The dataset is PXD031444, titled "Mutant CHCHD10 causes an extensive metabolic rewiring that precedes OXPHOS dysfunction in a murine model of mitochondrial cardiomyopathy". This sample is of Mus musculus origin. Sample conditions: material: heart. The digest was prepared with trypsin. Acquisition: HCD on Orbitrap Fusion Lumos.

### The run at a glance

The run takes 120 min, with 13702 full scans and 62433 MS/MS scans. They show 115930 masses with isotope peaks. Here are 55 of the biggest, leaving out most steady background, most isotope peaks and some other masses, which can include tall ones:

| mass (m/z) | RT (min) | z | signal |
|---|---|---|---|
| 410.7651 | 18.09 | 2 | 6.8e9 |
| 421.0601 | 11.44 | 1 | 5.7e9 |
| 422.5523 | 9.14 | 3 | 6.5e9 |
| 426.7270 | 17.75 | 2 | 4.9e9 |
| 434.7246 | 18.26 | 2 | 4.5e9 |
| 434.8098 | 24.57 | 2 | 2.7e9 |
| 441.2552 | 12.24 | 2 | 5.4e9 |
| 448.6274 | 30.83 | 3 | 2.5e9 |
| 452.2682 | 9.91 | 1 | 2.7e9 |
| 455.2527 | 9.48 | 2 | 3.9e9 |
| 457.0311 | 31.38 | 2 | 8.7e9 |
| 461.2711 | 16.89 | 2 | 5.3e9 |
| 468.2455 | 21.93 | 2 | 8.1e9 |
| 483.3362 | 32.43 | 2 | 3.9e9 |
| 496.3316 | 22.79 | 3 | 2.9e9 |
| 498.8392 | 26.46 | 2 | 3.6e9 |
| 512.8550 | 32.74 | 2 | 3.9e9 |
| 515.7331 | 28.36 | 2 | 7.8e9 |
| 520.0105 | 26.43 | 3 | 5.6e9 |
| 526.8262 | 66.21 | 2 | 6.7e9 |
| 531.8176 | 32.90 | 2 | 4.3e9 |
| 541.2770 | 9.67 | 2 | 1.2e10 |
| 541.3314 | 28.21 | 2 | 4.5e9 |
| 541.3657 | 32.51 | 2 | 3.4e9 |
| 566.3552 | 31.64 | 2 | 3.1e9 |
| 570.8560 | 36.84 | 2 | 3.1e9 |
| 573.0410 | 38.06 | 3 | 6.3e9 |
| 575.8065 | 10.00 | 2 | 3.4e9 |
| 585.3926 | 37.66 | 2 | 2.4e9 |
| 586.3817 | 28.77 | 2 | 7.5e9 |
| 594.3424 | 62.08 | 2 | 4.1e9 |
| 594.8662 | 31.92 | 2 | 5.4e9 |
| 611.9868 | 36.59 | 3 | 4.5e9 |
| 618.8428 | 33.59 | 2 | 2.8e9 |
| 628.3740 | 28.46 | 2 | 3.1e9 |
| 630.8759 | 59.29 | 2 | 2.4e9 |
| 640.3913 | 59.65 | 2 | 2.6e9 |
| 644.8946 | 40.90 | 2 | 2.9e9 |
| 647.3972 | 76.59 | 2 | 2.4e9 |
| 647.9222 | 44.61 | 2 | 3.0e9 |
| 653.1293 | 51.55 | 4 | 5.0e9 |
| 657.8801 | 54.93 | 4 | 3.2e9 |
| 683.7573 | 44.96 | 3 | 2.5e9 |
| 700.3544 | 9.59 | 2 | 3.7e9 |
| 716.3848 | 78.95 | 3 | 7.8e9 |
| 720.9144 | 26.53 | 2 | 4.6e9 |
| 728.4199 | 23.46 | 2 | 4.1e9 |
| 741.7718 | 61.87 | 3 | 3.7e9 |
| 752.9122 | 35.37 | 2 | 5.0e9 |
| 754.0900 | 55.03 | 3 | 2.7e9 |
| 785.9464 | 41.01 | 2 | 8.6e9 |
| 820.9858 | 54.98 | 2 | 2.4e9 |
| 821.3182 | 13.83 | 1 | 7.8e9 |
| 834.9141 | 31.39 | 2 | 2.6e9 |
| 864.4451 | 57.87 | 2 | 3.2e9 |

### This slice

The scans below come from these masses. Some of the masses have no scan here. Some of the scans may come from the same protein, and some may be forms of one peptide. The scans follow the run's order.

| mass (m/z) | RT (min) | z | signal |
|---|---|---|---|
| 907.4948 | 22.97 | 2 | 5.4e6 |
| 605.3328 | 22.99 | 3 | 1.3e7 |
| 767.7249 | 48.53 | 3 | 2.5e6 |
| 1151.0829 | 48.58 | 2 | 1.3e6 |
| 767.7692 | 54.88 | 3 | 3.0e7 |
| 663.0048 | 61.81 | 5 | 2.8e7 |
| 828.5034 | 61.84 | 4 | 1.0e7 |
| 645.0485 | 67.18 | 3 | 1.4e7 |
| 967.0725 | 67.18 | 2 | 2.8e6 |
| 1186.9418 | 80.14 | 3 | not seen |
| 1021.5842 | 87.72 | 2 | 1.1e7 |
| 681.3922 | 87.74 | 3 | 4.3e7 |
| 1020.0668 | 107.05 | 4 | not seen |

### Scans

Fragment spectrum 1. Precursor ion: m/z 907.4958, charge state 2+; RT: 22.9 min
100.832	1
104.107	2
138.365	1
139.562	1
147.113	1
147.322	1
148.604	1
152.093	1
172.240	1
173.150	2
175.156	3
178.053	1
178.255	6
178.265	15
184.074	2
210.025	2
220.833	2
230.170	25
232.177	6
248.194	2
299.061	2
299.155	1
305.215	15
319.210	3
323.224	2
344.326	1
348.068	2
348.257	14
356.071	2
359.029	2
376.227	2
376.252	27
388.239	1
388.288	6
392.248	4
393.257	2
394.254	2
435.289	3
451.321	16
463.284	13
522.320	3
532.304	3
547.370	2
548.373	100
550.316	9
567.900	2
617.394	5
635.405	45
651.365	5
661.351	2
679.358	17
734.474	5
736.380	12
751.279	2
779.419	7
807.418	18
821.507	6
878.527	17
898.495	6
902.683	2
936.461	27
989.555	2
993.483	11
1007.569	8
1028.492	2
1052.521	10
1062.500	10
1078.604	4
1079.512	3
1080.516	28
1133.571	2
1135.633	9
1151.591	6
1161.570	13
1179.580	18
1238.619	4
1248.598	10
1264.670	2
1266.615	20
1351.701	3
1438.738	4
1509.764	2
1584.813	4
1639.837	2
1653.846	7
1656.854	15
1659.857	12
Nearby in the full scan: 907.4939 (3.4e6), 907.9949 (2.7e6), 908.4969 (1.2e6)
Candidate: [+304.2071]-ASSEGAQ[+0.9840]GSVSPK[+304.2071] [99%]
Protein: LIM domain-binding protein 3 (Ldb3, Q9JKS4)
Interpreted peaks: 451.321 is y1+, 548.373 is y2+, 635.405 is y3+, 734.474 is y4+, 821.507 is y5+, 878.527 is y6+, 1007.569 is y7+, 1078.604 is y8+, 1135.633 is y9+, 1264.670 is y10+, 1351.701 is y11+, 1438.738 is y12+, 376.252 is b1+, 463.284 is b2+, 550.316 is b3+, 679.358 is b4+, 736.380 is b5+, 807.418 is b6+, 936.461 is b7+, 993.483 is b8+, 1080.516 is b9+, 1179.580 is b10+, 1266.615 is b11+, 617.394 is y3-H2O+, 989.555 is y7-H2O+, 532.304 is b3-H2O+, 661.351 is b4-H2O+, 1062.500 is b9-H2O+, 1161.570 is b10-H2O+, 1248.598 is b11-H2O+, 348.257 is a1+, 435.289 is a2+, 522.320 is a3+, 651.365 is a4+, 779.419 is a6+, 1052.521 is a9+, 1151.591 is a10+, 1238.619 is a11+, 898.495 is parent-H2O++, 305.215 is tag ion

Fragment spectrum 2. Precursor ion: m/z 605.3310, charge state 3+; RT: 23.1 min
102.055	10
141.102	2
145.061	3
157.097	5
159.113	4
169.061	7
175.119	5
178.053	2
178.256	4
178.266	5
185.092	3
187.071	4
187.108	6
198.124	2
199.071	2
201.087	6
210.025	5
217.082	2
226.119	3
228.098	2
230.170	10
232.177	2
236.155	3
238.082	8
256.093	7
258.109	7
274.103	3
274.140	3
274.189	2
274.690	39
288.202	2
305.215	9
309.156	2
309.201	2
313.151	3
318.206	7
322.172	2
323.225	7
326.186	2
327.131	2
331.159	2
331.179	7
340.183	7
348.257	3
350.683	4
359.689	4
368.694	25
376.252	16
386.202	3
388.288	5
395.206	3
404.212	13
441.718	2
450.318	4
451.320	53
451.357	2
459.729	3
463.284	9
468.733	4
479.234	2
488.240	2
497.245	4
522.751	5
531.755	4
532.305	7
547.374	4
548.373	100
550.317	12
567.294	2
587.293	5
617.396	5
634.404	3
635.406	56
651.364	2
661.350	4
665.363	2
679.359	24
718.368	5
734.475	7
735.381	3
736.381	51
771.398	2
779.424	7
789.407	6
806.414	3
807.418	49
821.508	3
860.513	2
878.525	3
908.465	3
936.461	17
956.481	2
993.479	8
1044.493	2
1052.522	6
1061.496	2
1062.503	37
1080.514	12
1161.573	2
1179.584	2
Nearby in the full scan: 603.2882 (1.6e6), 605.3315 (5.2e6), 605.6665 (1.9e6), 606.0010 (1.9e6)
Same neutral mass as scan 1, at another charge and at about the same time. The peaks in common include scan 1's b9+, b10+, y1+, y2+, y3+, y4+, y5+ and y6+.
Candidate: [+304.2071]-ASSEGAQ[+0.9840]GSVSPK[+304.2071] [99%]
Protein: LIM domain-binding protein 3 (Ldb3, Q9JKS4)
Interpreted peaks: 451.320 is y1+, 548.373 is y2+, 274.690 is y2++, 635.406 is y3+, 318.206 is y3++, 734.475 is y4+, 821.508 is y5+, 878.525 is y6+, 376.252 is b1+, 463.284 is b2+, 550.317 is b3+, 679.359 is b4+, 736.381 is b5+, 807.418 is b6+, 936.461 is b7+, 993.479 is b8+, 1080.514 is b9+, 1179.584 is b10+, 617.396 is y3-H2O+, 309.201 is y3-H2O++, 860.513 is y6-H2O+, 532.305 is b3-H2O+, 661.350 is b4-H2O+, 718.368 is b5-H2O+, 789.407 is b6-H2O+, 1062.503 is b9-H2O+, 1161.573 is b10-H2O+, 348.257 is a1+, 651.364 is a4+, 779.424 is a6+, 908.465 is a7+, 1052.522 is a9+, 145.061 is internal GS, 157.097 is internal SP-CO, 159.113 is internal SV-CO, 169.061 is internal EG-H2O, 185.092 is internal SP, 187.071 is internal EG, 187.108 is internal SV, 199.071 is internal SE-H2O, 201.087 is internal AQ[+0.9840], 217.082 is internal SE, 256.093 is internal SEG-H2O, 258.109 is internal EGA, 274.103 is internal SEG, 274.140 is internal SVS, 331.159 is internal GSVS, 102.055 is immonium E, 305.215 is tag ion

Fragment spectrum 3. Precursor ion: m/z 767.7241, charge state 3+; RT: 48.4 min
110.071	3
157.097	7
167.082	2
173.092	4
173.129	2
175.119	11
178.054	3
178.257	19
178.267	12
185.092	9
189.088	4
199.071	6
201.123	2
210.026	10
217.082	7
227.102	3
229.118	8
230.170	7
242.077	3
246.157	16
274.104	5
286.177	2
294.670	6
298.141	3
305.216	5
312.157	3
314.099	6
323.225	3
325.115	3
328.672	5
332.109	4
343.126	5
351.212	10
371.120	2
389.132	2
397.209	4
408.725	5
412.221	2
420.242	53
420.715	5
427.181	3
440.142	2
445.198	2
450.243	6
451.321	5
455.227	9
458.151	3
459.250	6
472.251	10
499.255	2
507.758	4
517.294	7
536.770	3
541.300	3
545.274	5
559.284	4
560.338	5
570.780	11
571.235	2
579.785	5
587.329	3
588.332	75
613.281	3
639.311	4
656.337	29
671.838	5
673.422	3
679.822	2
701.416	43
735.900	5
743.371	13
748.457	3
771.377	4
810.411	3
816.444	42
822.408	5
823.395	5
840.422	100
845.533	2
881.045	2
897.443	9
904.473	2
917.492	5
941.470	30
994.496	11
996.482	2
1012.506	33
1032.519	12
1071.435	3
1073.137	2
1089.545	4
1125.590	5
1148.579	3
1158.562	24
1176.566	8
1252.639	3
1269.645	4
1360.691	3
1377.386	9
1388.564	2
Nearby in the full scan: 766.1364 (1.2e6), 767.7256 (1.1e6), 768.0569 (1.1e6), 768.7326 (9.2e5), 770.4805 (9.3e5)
Candidate: [+304.2071]-DPALDTN[+0.9840]GSLATPSPSPEAR [99%]
Protein: LIM domain-binding protein 3 (Ldb3, Q9JKS4)
Interpreted peaks: 175.119 is y1+, 246.157 is y2+, 472.251 is y4+, 559.284 is y5+, 656.337 is y6+, 328.672 is y6++, 743.371 is y7+, 840.422 is y8+, 420.715 is y8++, 941.470 is y9+, 1012.506 is y10+, 1125.590 is y11+, 1269.645 is y13+, 420.242 is b1+, 517.294 is b2+, 588.332 is b3+, 701.416 is b4+, 816.444 is b5+, 917.492 is b6+, 1032.519 is b7+, 1089.545 is b8+, 1176.566 is b9+, 1360.691 is b11+, 455.227 is y4-NH3+, 639.311 is y6-NH3+, 822.408 is y8-H2O+, 823.395 is y8-NH3+, 994.496 is y10-H2O+, 1158.562 is b9-H2O+, 560.338 is a3+, 673.422 is a4+, 1148.579 is a9+, 157.097 is internal PS-CO, 167.082 is internal PS-H2O, 173.092 is internal AT, 173.129 is internal SL-CO, 185.092 is internal PS, 189.088 is internal DT-CO, 199.071 is internal DT-H2O, 201.123 is internal SL, 217.082 is internal DT, 227.102 is internal PE, 229.118 is internal LD, 274.104 is internal TN[+0.9840]G, 286.177 is internal LAT, 298.141 is internal PEA, 314.099 is internal DTN[+0.9840]-H2O, 332.109 is internal DTN[+0.9840], 389.132 is internal DTN[+0.9840]G, 397.209 is internal PALD, 613.281 is internal PALDTN[+0.9840], 305.216 is tag ion

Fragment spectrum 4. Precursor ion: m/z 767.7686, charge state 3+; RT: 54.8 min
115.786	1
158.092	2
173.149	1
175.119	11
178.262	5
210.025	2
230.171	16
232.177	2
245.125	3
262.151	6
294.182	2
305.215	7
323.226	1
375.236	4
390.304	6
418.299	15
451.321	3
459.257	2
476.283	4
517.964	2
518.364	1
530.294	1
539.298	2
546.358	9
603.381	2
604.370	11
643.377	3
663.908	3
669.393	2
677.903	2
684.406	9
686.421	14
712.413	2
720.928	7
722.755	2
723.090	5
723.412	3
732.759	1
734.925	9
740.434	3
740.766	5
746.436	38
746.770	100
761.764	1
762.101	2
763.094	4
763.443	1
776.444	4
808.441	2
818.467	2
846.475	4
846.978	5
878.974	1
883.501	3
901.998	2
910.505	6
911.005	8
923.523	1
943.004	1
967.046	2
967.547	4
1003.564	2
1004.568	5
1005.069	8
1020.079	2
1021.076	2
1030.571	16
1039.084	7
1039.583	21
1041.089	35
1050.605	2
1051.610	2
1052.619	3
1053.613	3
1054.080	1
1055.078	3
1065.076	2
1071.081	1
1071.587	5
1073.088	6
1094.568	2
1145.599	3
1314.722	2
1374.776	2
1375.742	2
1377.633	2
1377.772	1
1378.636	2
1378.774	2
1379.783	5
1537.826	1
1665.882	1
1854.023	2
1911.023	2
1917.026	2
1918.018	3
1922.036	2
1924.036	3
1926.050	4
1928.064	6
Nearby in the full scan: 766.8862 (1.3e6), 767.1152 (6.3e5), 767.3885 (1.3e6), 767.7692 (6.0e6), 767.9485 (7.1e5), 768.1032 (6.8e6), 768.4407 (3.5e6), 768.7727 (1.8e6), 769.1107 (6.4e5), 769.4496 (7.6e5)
Candidate: [+304.2071]-LQGGK[+304.2071]DFNM[+15.9949]PLTISR [99%]
Protein: LIM domain-binding protein 3 (Ldb3, Q9JKS4)
Interpreted peaks: 175.119 is y1+, 262.151 is y2+, 375.236 is y3+, 476.283 is y4+, 686.421 is y6+, 1094.568 is y9+, 418.299 is b1+, 546.358 is b2+, 603.381 is b3+, 604.370 is b6++, 677.903 is b7++, 734.925 is b8++, 808.441 is b9++, 158.092 is y1-NH3+, 245.125 is y2-NH3+, 459.257 is y4-NH3+, 669.393 is y6-NH3+, 883.501 is y8-CH4SO+, 1030.571 is y9-CH4SO+, 1145.599 is y10-CH4SO+, 643.377 is b4-NH3+, 390.304 is a1+, 518.364 is a2+, 746.436 is parent-CH4SO+++, 761.764 is parent-H2O+++, 305.215 is tag ion, 746.770 is parent-CH4SO+++ isotope, 762.101 is parent-H2O+++ isotope

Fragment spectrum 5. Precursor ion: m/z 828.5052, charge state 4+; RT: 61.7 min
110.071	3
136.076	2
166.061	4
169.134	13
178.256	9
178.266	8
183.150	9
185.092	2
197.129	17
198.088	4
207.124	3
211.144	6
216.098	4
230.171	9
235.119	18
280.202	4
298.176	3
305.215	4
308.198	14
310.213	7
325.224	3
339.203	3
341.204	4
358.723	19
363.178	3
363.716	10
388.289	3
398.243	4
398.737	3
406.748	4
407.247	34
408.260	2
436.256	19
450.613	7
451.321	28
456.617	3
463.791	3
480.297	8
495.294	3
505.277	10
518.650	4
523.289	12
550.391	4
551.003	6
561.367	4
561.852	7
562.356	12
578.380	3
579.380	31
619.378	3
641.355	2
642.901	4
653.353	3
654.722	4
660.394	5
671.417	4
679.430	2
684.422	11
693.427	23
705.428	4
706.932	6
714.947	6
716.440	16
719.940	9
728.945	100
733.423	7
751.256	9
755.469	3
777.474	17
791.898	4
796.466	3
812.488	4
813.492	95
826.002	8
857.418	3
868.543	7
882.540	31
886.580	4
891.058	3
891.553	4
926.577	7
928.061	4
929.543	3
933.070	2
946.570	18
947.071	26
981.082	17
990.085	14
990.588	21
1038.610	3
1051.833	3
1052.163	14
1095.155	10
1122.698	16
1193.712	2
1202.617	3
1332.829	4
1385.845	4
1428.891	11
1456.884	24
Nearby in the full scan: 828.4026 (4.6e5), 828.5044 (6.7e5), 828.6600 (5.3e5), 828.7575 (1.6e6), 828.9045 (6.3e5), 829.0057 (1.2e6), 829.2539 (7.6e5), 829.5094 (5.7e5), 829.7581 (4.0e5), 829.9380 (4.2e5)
Candidate: SK[+304.2071]RPIPISTTAPPIQSPLPVIPHQK[+304.2071] [99%]
Protein: LIM domain-binding protein 3 (Ldb3, Q9JKS4)
Interpreted peaks: 451.321 is y1+, 579.380 is y2+, 716.440 is y3+, 358.723 is y3++, 813.492 is y4+, 407.247 is y4++, 926.577 is y5+, 463.791 is y5++, 1122.698 is y7+, 561.852 is y7++, 1332.829 is y9+, 928.061 is y14++, 886.580 is b5+, 642.901 is b9++, 1385.845 is b10+, 693.427 is b10++, 1456.884 is b11+, 728.945 is b11++, 777.474 is b12++, 518.650 is b12+++, 826.002 is b13++, 551.003 is b13+++, 882.540 is b14++, 946.570 is b15++, 990.085 is b16++, 660.394 is b16+++, 1038.610 is b17++, 1095.155 is b18++, 561.367 is y2-H2O+, 562.356 is y2-NH3+, 796.466 is y4-NH3+, 398.737 is y4-NH3++, 684.422 is b10-H2O++, 719.940 is b11-H2O++, 981.082 is b16-H2O++, 1428.891 is a11+, 169.134 is internal PV-CO, 183.150 is internal PI-CO, 185.092 is internal SP, 197.129 is internal PV, 198.088 is internal QS-H2O, 207.124 is internal PH-CO, 211.144 is internal PI, 216.098 is internal QS, 235.119 is internal PH, 298.176 is internal PIS, 308.198 is internal PIP, 310.213 is internal LPV, 339.203 is internal PIQ, 363.178 is internal PHQ, 436.256 is internal PPIQ, 523.289 is internal PPIQS, 110.071 is immonium H, 305.215 is tag ion, 947.071 is b15++ isotope, 990.588 is b16++ isotope

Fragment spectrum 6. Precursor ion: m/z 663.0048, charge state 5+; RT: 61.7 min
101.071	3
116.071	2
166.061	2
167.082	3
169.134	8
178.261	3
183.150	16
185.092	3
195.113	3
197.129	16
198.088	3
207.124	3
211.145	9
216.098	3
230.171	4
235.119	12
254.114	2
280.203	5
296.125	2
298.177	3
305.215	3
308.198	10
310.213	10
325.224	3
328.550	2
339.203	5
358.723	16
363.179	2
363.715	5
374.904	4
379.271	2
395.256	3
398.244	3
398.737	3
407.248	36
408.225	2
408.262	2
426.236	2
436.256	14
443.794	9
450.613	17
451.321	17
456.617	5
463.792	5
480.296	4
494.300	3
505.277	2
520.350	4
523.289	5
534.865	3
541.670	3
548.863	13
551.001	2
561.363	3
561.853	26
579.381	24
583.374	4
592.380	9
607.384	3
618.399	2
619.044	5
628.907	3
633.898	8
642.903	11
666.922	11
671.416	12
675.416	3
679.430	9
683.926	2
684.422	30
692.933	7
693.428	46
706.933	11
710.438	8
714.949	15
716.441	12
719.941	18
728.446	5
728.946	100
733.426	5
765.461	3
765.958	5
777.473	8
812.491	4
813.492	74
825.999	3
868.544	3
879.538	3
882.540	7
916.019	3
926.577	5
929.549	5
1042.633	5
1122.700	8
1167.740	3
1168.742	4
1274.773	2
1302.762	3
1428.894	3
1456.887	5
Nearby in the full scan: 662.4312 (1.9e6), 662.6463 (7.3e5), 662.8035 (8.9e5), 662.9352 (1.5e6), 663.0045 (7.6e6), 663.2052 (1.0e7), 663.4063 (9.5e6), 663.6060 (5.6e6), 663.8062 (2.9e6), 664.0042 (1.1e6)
Same neutral mass as scan 5, at another charge and at about the same time. Recurring here: scan 5's y3+, y3++, y4+, y4++, y5+, y5++, y7+ and y7++.
Candidate: SK[+304.2071]RPIPISTTAPPIQSPLPVIPHQK[+304.2071] [99%]
Protein: LIM domain-binding protein 3 (Ldb3, Q9JKS4)
Interpreted peaks: 451.321 is y1+, 579.381 is y2+, 716.441 is y3+, 358.723 is y3++, 813.492 is y4+, 407.248 is y4++, 926.577 is y5+, 463.792 is y5++, 1122.700 is y7+, 561.853 is y7++, 374.904 is y7+++, 618.399 is y8++, 666.922 is y9++, 710.438 is y10++, 879.538 is y13++, 619.044 is y14+++, 443.794 is b5++, 328.550 is b6+++, 548.863 is b7++, 592.380 is b8++, 395.256 is b8+++, 642.903 is b9++, 693.428 is b10++, 1456.887 is b11+, 728.946 is b11++, 777.473 is b12++, 825.999 is b13++, 551.001 is b13+++, 882.540 is b14++, 398.737 is y4-NH3++, 765.461 is y11-H2O++, 765.958 is y11-NH3++, 583.374 is b8-H2O++, 633.898 is b9-H2O++, 684.422 is b10-H2O++, 719.941 is b11-H2O++, 1428.894 is a11+, 167.082 is internal SP-H2O, 169.134 is internal PV-CO, 183.150 is internal PI-CO, 185.092 is internal SP, 195.113 is internal PP, 197.129 is internal PV, 198.088 is internal QS-H2O, 207.124 is internal PH-CO, 211.145 is internal PI, 216.098 is internal QS, 235.119 is internal PH, 298.177 is internal PIS, 308.198 is internal PIP, 310.213 is internal LPV, 339.203 is internal PIQ, 363.179 is internal PHQ, 426.236 is internal PIQS, 436.256 is internal PPIQ, 520.350 is internal PLPVI, 523.289 is internal PPIQS, 101.071 is immonium Q, 305.215 is tag ion

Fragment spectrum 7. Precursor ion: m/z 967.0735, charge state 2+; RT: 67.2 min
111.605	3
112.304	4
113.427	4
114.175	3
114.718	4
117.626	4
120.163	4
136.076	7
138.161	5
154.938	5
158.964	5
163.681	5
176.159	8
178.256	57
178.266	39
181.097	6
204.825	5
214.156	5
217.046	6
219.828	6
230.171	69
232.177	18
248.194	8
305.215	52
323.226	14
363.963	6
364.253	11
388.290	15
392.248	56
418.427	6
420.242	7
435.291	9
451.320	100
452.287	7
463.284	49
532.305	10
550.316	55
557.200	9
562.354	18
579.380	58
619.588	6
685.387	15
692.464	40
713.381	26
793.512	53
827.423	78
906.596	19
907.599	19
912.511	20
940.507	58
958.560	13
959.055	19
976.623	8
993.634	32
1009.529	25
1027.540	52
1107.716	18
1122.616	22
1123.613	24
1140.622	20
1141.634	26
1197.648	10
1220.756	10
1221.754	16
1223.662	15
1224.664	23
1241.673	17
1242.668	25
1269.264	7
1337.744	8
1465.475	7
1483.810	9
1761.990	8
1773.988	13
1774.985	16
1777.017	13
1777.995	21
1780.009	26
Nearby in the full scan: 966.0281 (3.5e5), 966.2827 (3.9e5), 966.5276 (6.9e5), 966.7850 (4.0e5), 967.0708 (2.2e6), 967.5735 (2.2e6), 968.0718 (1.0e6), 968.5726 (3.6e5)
Candidate: [+304.2071]-SASYNLSLTLQK[+304.2071] [90%]
Protein: LIM domain-binding protein 3 (Ldb3, Q9JKS4)
Interpreted peaks: 451.320 is y1+, 579.380 is y2+, 692.464 is y3+, 793.512 is y4+, 906.596 is y5+, 993.634 is y6+, 1220.756 is y8+, 392.248 is b1+, 463.284 is b2+, 550.316 is b3+, 713.381 is b4+, 827.423 is b5+, 940.507 is b6+, 1027.540 is b7+, 1140.622 is b8+, 1241.673 is b9+, 562.354 is y2-NH3+, 532.305 is b3-H2O+, 1009.529 is b7-H2O+, 1122.616 is b8-H2O+, 1223.662 is b9-H2O+, 364.253 is a1+, 435.291 is a2+, 685.387 is a4+, 912.511 is a6+, 958.560 is parent-NH3++, 136.076 is immonium Y, 305.215 is tag ion, 907.599 is y5+ isotope, 959.055 is parent-NH3++ isotope, 1123.613 is b8-H2O+ isotope, 1141.634 is b8+ isotope, 1242.668 is b9+ isotope

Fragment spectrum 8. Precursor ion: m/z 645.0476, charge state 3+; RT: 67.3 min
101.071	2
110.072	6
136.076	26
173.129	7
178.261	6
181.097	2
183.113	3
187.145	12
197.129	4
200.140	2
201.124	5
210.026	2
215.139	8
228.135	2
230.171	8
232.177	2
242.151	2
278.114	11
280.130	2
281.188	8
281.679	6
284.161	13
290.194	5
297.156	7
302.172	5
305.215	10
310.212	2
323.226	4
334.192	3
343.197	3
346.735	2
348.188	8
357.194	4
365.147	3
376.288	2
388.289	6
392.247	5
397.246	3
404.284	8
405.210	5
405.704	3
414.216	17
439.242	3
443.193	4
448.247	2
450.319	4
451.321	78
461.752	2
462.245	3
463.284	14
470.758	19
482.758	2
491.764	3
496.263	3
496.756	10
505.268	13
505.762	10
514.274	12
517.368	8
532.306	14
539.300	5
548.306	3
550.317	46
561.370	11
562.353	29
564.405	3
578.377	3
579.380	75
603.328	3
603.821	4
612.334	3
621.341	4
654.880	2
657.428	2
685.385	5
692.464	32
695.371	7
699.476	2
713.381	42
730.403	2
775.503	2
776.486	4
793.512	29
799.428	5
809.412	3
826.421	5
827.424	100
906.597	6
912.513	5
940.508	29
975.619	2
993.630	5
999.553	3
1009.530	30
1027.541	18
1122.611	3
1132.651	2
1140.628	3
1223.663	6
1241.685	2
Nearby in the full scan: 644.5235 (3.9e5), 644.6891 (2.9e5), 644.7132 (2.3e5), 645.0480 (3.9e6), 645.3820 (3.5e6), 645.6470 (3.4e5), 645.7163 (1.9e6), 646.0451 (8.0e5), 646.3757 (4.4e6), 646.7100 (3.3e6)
Same neutral mass as scan 7, at another charge and at about the same time. Shared peaks include that scan's b7+, b8+, y1+, y2+, y3+, y4+, y5+ and y6+.
Candidate: [+304.2071]-SASYNLSLTLQK[+304.2071] [99%]
Protein: LIM domain-binding protein 3 (Ldb3, Q9JKS4)
Interpreted peaks: 451.321 is y1+, 579.380 is y2+, 290.194 is y2++, 692.464 is y3+, 346.735 is y3++, 793.512 is y4+, 906.597 is y5+, 993.630 is y6+, 392.247 is b1+, 463.284 is b2+, 550.317 is b3+, 713.381 is b4+, 827.424 is b5+, 940.508 is b6+, 1027.541 is b7+, 1140.628 is b8+, 561.370 is y2-H2O+, 562.353 is y2-NH3+, 281.679 is y2-NH3++, 775.503 is y4-H2O+, 776.486 is y4-NH3+, 975.619 is y6-H2O+, 532.306 is b3-H2O+, 695.371 is b4-H2O+, 809.412 is b5-H2O+, 1009.530 is b7-H2O+, 1122.611 is b8-H2O+, 1223.663 is b9-H2O+, 685.385 is a4+, 799.428 is a5+, 912.513 is a6+, 999.553 is a7+, 173.129 is internal LS-CO, 183.113 is internal LS-H2O, 187.145 is internal LT-CO, 197.129 is internal LT-H2O, 200.140 is internal NL-CO, 201.124 is internal LS, 215.139 is internal LT, 228.135 is internal NL, 242.151 is internal LQ, 278.114 is internal YN, 284.161 is internal SLT-H2O, 302.172 is internal SLT, 343.197 is internal TLQ, 365.147 is internal SYN, 101.071 is immonium Q, 136.076 is immonium Y, 305.215 is tag ion

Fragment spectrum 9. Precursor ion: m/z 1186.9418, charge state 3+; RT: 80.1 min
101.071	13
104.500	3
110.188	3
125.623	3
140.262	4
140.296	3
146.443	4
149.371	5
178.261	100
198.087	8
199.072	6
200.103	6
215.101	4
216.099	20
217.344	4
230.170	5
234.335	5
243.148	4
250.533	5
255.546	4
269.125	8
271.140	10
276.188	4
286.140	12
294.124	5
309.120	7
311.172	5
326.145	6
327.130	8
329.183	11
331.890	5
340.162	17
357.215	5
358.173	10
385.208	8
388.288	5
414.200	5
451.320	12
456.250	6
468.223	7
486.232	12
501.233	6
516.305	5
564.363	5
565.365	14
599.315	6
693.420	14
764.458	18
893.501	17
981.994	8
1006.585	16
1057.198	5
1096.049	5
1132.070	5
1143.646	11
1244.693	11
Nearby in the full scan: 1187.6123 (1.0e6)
Candidate: AAQSQLSQGDLVVAIDGVNTDTMTHLEAQNK[+304.2071] [90%]
Protein: LIM domain-binding protein 3 (Ldb3, Q9JKS4)
Interpreted peaks: 451.320 is y1+, 565.365 is y2+, 693.420 is y3+, 764.458 is y4+, 893.501 is y5+, 1006.585 is y6+, 1143.646 is y7+, 1244.693 is y8+, 981.994 is y15++, 1096.049 is y17++, 271.140 is b3+, 358.173 is b4+, 486.232 is b5+, 599.315 is b6+, 340.162 is b4-H2O+, 468.223 is b5-H2O+, 243.148 is a3+, 286.140 is internal GDL, 311.172 is internal SQL-H2O, 329.183 is internal SQL, 385.208 is internal GDLV, 414.200 is internal QGDL, 101.071 is immonium Q

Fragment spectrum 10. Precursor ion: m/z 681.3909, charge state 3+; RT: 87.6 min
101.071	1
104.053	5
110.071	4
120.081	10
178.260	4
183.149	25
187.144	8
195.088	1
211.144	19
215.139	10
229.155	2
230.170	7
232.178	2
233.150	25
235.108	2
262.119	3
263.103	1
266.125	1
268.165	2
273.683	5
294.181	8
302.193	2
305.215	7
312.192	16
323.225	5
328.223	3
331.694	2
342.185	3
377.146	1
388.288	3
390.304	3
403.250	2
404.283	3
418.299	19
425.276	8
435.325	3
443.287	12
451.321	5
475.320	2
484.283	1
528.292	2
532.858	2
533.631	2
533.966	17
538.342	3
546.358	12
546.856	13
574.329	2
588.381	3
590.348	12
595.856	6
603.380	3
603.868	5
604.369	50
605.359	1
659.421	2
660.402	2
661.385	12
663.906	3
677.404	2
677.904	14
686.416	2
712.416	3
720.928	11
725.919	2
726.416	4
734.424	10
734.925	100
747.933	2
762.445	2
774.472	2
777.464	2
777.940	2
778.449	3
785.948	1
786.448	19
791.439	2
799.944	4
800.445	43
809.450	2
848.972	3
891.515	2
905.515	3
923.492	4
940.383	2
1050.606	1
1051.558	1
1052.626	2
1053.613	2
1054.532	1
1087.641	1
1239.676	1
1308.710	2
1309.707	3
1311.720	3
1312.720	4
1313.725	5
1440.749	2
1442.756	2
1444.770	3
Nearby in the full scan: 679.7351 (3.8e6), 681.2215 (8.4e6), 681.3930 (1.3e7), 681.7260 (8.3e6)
Relative to scan 4, the neutral mass is about 259.13 Da lighter. Shared peaks include that scan's b1+, b2+, b3+, b6++, b7++ and b8++.
Candidate: [+304.2071]-LQGGK[+304.2071]DFNMPLTI [99%]
Protein: LIM domain-binding protein 3 (Ldb3, Q9JKS4) (or a close relative)
Interpreted peaks: 233.150 is y2+, 443.287 is y4+, 574.329 is y5+, 418.299 is b1+, 546.358 is b2+, 603.380 is b3+, 660.402 is b4+, 546.856 is b5++, 604.369 is b6++, 677.904 is b7++, 734.925 is b8++, 800.445 is b9++, 848.972 is b10++, 905.515 is b11++, 215.139 is y2-H2O+, 328.223 is y3-H2O+, 425.276 is y4-H2O+, 538.342 is b5-NH3++, 595.856 is b6-NH3++, 725.919 is b8-H2O++, 726.416 is b8-NH3++, 791.439 is b9-H2O++, 390.304 is a1+, 183.149 is internal PL-CO, 211.144 is internal PL, 235.108 is internal DF-CO, 262.119 is internal FN, 263.103 is internal DF, 294.181 is internal PLT-H2O, 312.192 is internal PLT, 342.185 is internal MPL, 377.146 is internal DFN, 605.359 is internal GK[+304.2071]D, 809.450 is internal K[+304.2071]DFN, 101.071 is immonium Q, 104.053 is immonium M, 120.081 is immonium F, 305.215 is tag ion

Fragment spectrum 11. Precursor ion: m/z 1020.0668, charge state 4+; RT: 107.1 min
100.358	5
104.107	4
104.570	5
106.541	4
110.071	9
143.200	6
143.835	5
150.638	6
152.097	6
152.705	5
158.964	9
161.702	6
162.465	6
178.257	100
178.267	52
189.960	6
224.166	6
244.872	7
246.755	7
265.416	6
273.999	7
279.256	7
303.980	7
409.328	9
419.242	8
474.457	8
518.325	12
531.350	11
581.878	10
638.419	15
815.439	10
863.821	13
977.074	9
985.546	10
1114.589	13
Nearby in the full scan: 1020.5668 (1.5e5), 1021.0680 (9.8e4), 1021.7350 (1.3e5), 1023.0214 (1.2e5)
Candidate: [+304.2071]-AK[+304.2071]GPVTIPYPLFQSHVEDLYVEGLPEGIPFR [60%]; alternatively something unlisted [40%]
Protein: General transcription factor II-I (Gtf2i, Q9ESZ8), if the peptide is right
Interpreted peaks: 419.242 is y3+, 815.439 is y7+, 985.546 is y9+, 1114.589 is y10+, 531.350 is b5++, 581.878 is b6++, 638.419 is b7++, 110.071 is immonium H

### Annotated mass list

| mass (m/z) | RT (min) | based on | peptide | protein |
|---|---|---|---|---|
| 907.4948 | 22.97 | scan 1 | [+304.2071]-ASSEGAQ[+0.9840]GSVSPK[+304.2071] | Ldb3 |
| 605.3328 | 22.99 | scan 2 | [+304.2071]-ASSEGAQ[+0.9840]GSVSPK[+304.2071] | Ldb3 |
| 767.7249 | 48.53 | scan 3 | [+304.2071]-DPALDTN[+0.9840]GSLATPSPSPEAR | Ldb3 |
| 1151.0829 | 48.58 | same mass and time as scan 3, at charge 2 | [+304.2071]-DPALDTN[+0.9840]GSLATPSPSPEAR | Ldb3 |
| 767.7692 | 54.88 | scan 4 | [+304.2071]-LQGGK[+304.2071]DFNM[+15.9949]PLTISR | Ldb3 |
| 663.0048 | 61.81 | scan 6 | SK[+304.2071]RPIPISTTAPPIQSPLPVIPHQK[+304.2071] | Ldb3 |
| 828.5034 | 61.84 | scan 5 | SK[+304.2071]RPIPISTTAPPIQSPLPVIPHQK[+304.2071] | Ldb3 |
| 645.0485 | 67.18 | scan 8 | [+304.2071]-SASYNLSLTLQK[+304.2071] | Ldb3 |
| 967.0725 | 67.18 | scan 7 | [+304.2071]-SASYNLSLTLQK[+304.2071] | Ldb3 |
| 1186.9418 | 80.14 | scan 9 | AAQSQLSQGDLVVAIDGVNTDTMTHLEAQNK[+304.2071] | Ldb3 |
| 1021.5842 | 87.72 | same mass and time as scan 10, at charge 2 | [+304.2071]-LQGGK[+304.2071]DFNMPLTI | Ldb3 (or a close relative) |
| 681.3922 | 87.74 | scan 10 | [+304.2071]-LQGGK[+304.2071]DFNMPLTI | Ldb3 (or a close relative) |
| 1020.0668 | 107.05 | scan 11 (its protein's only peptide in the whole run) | [+304.2071]-AK[+304.2071]GPVTIPYPLFQSHVEDLYVEGLPEGIPFR (uncertain) | Gtf2i, if the peptide is right (rests on one peptide) |

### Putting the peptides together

- Scans 1, 2, 3, 4, 5, 6, 7, 8, 9 and 10: 7 peptides of LIM domain-binding protein 3 (Ldb3, Q9JKS4). These scans cover residues 17-31, 38-68, 71-127 and 169-181 of its 723 residues. 1 of the peptides could also come from a close relative.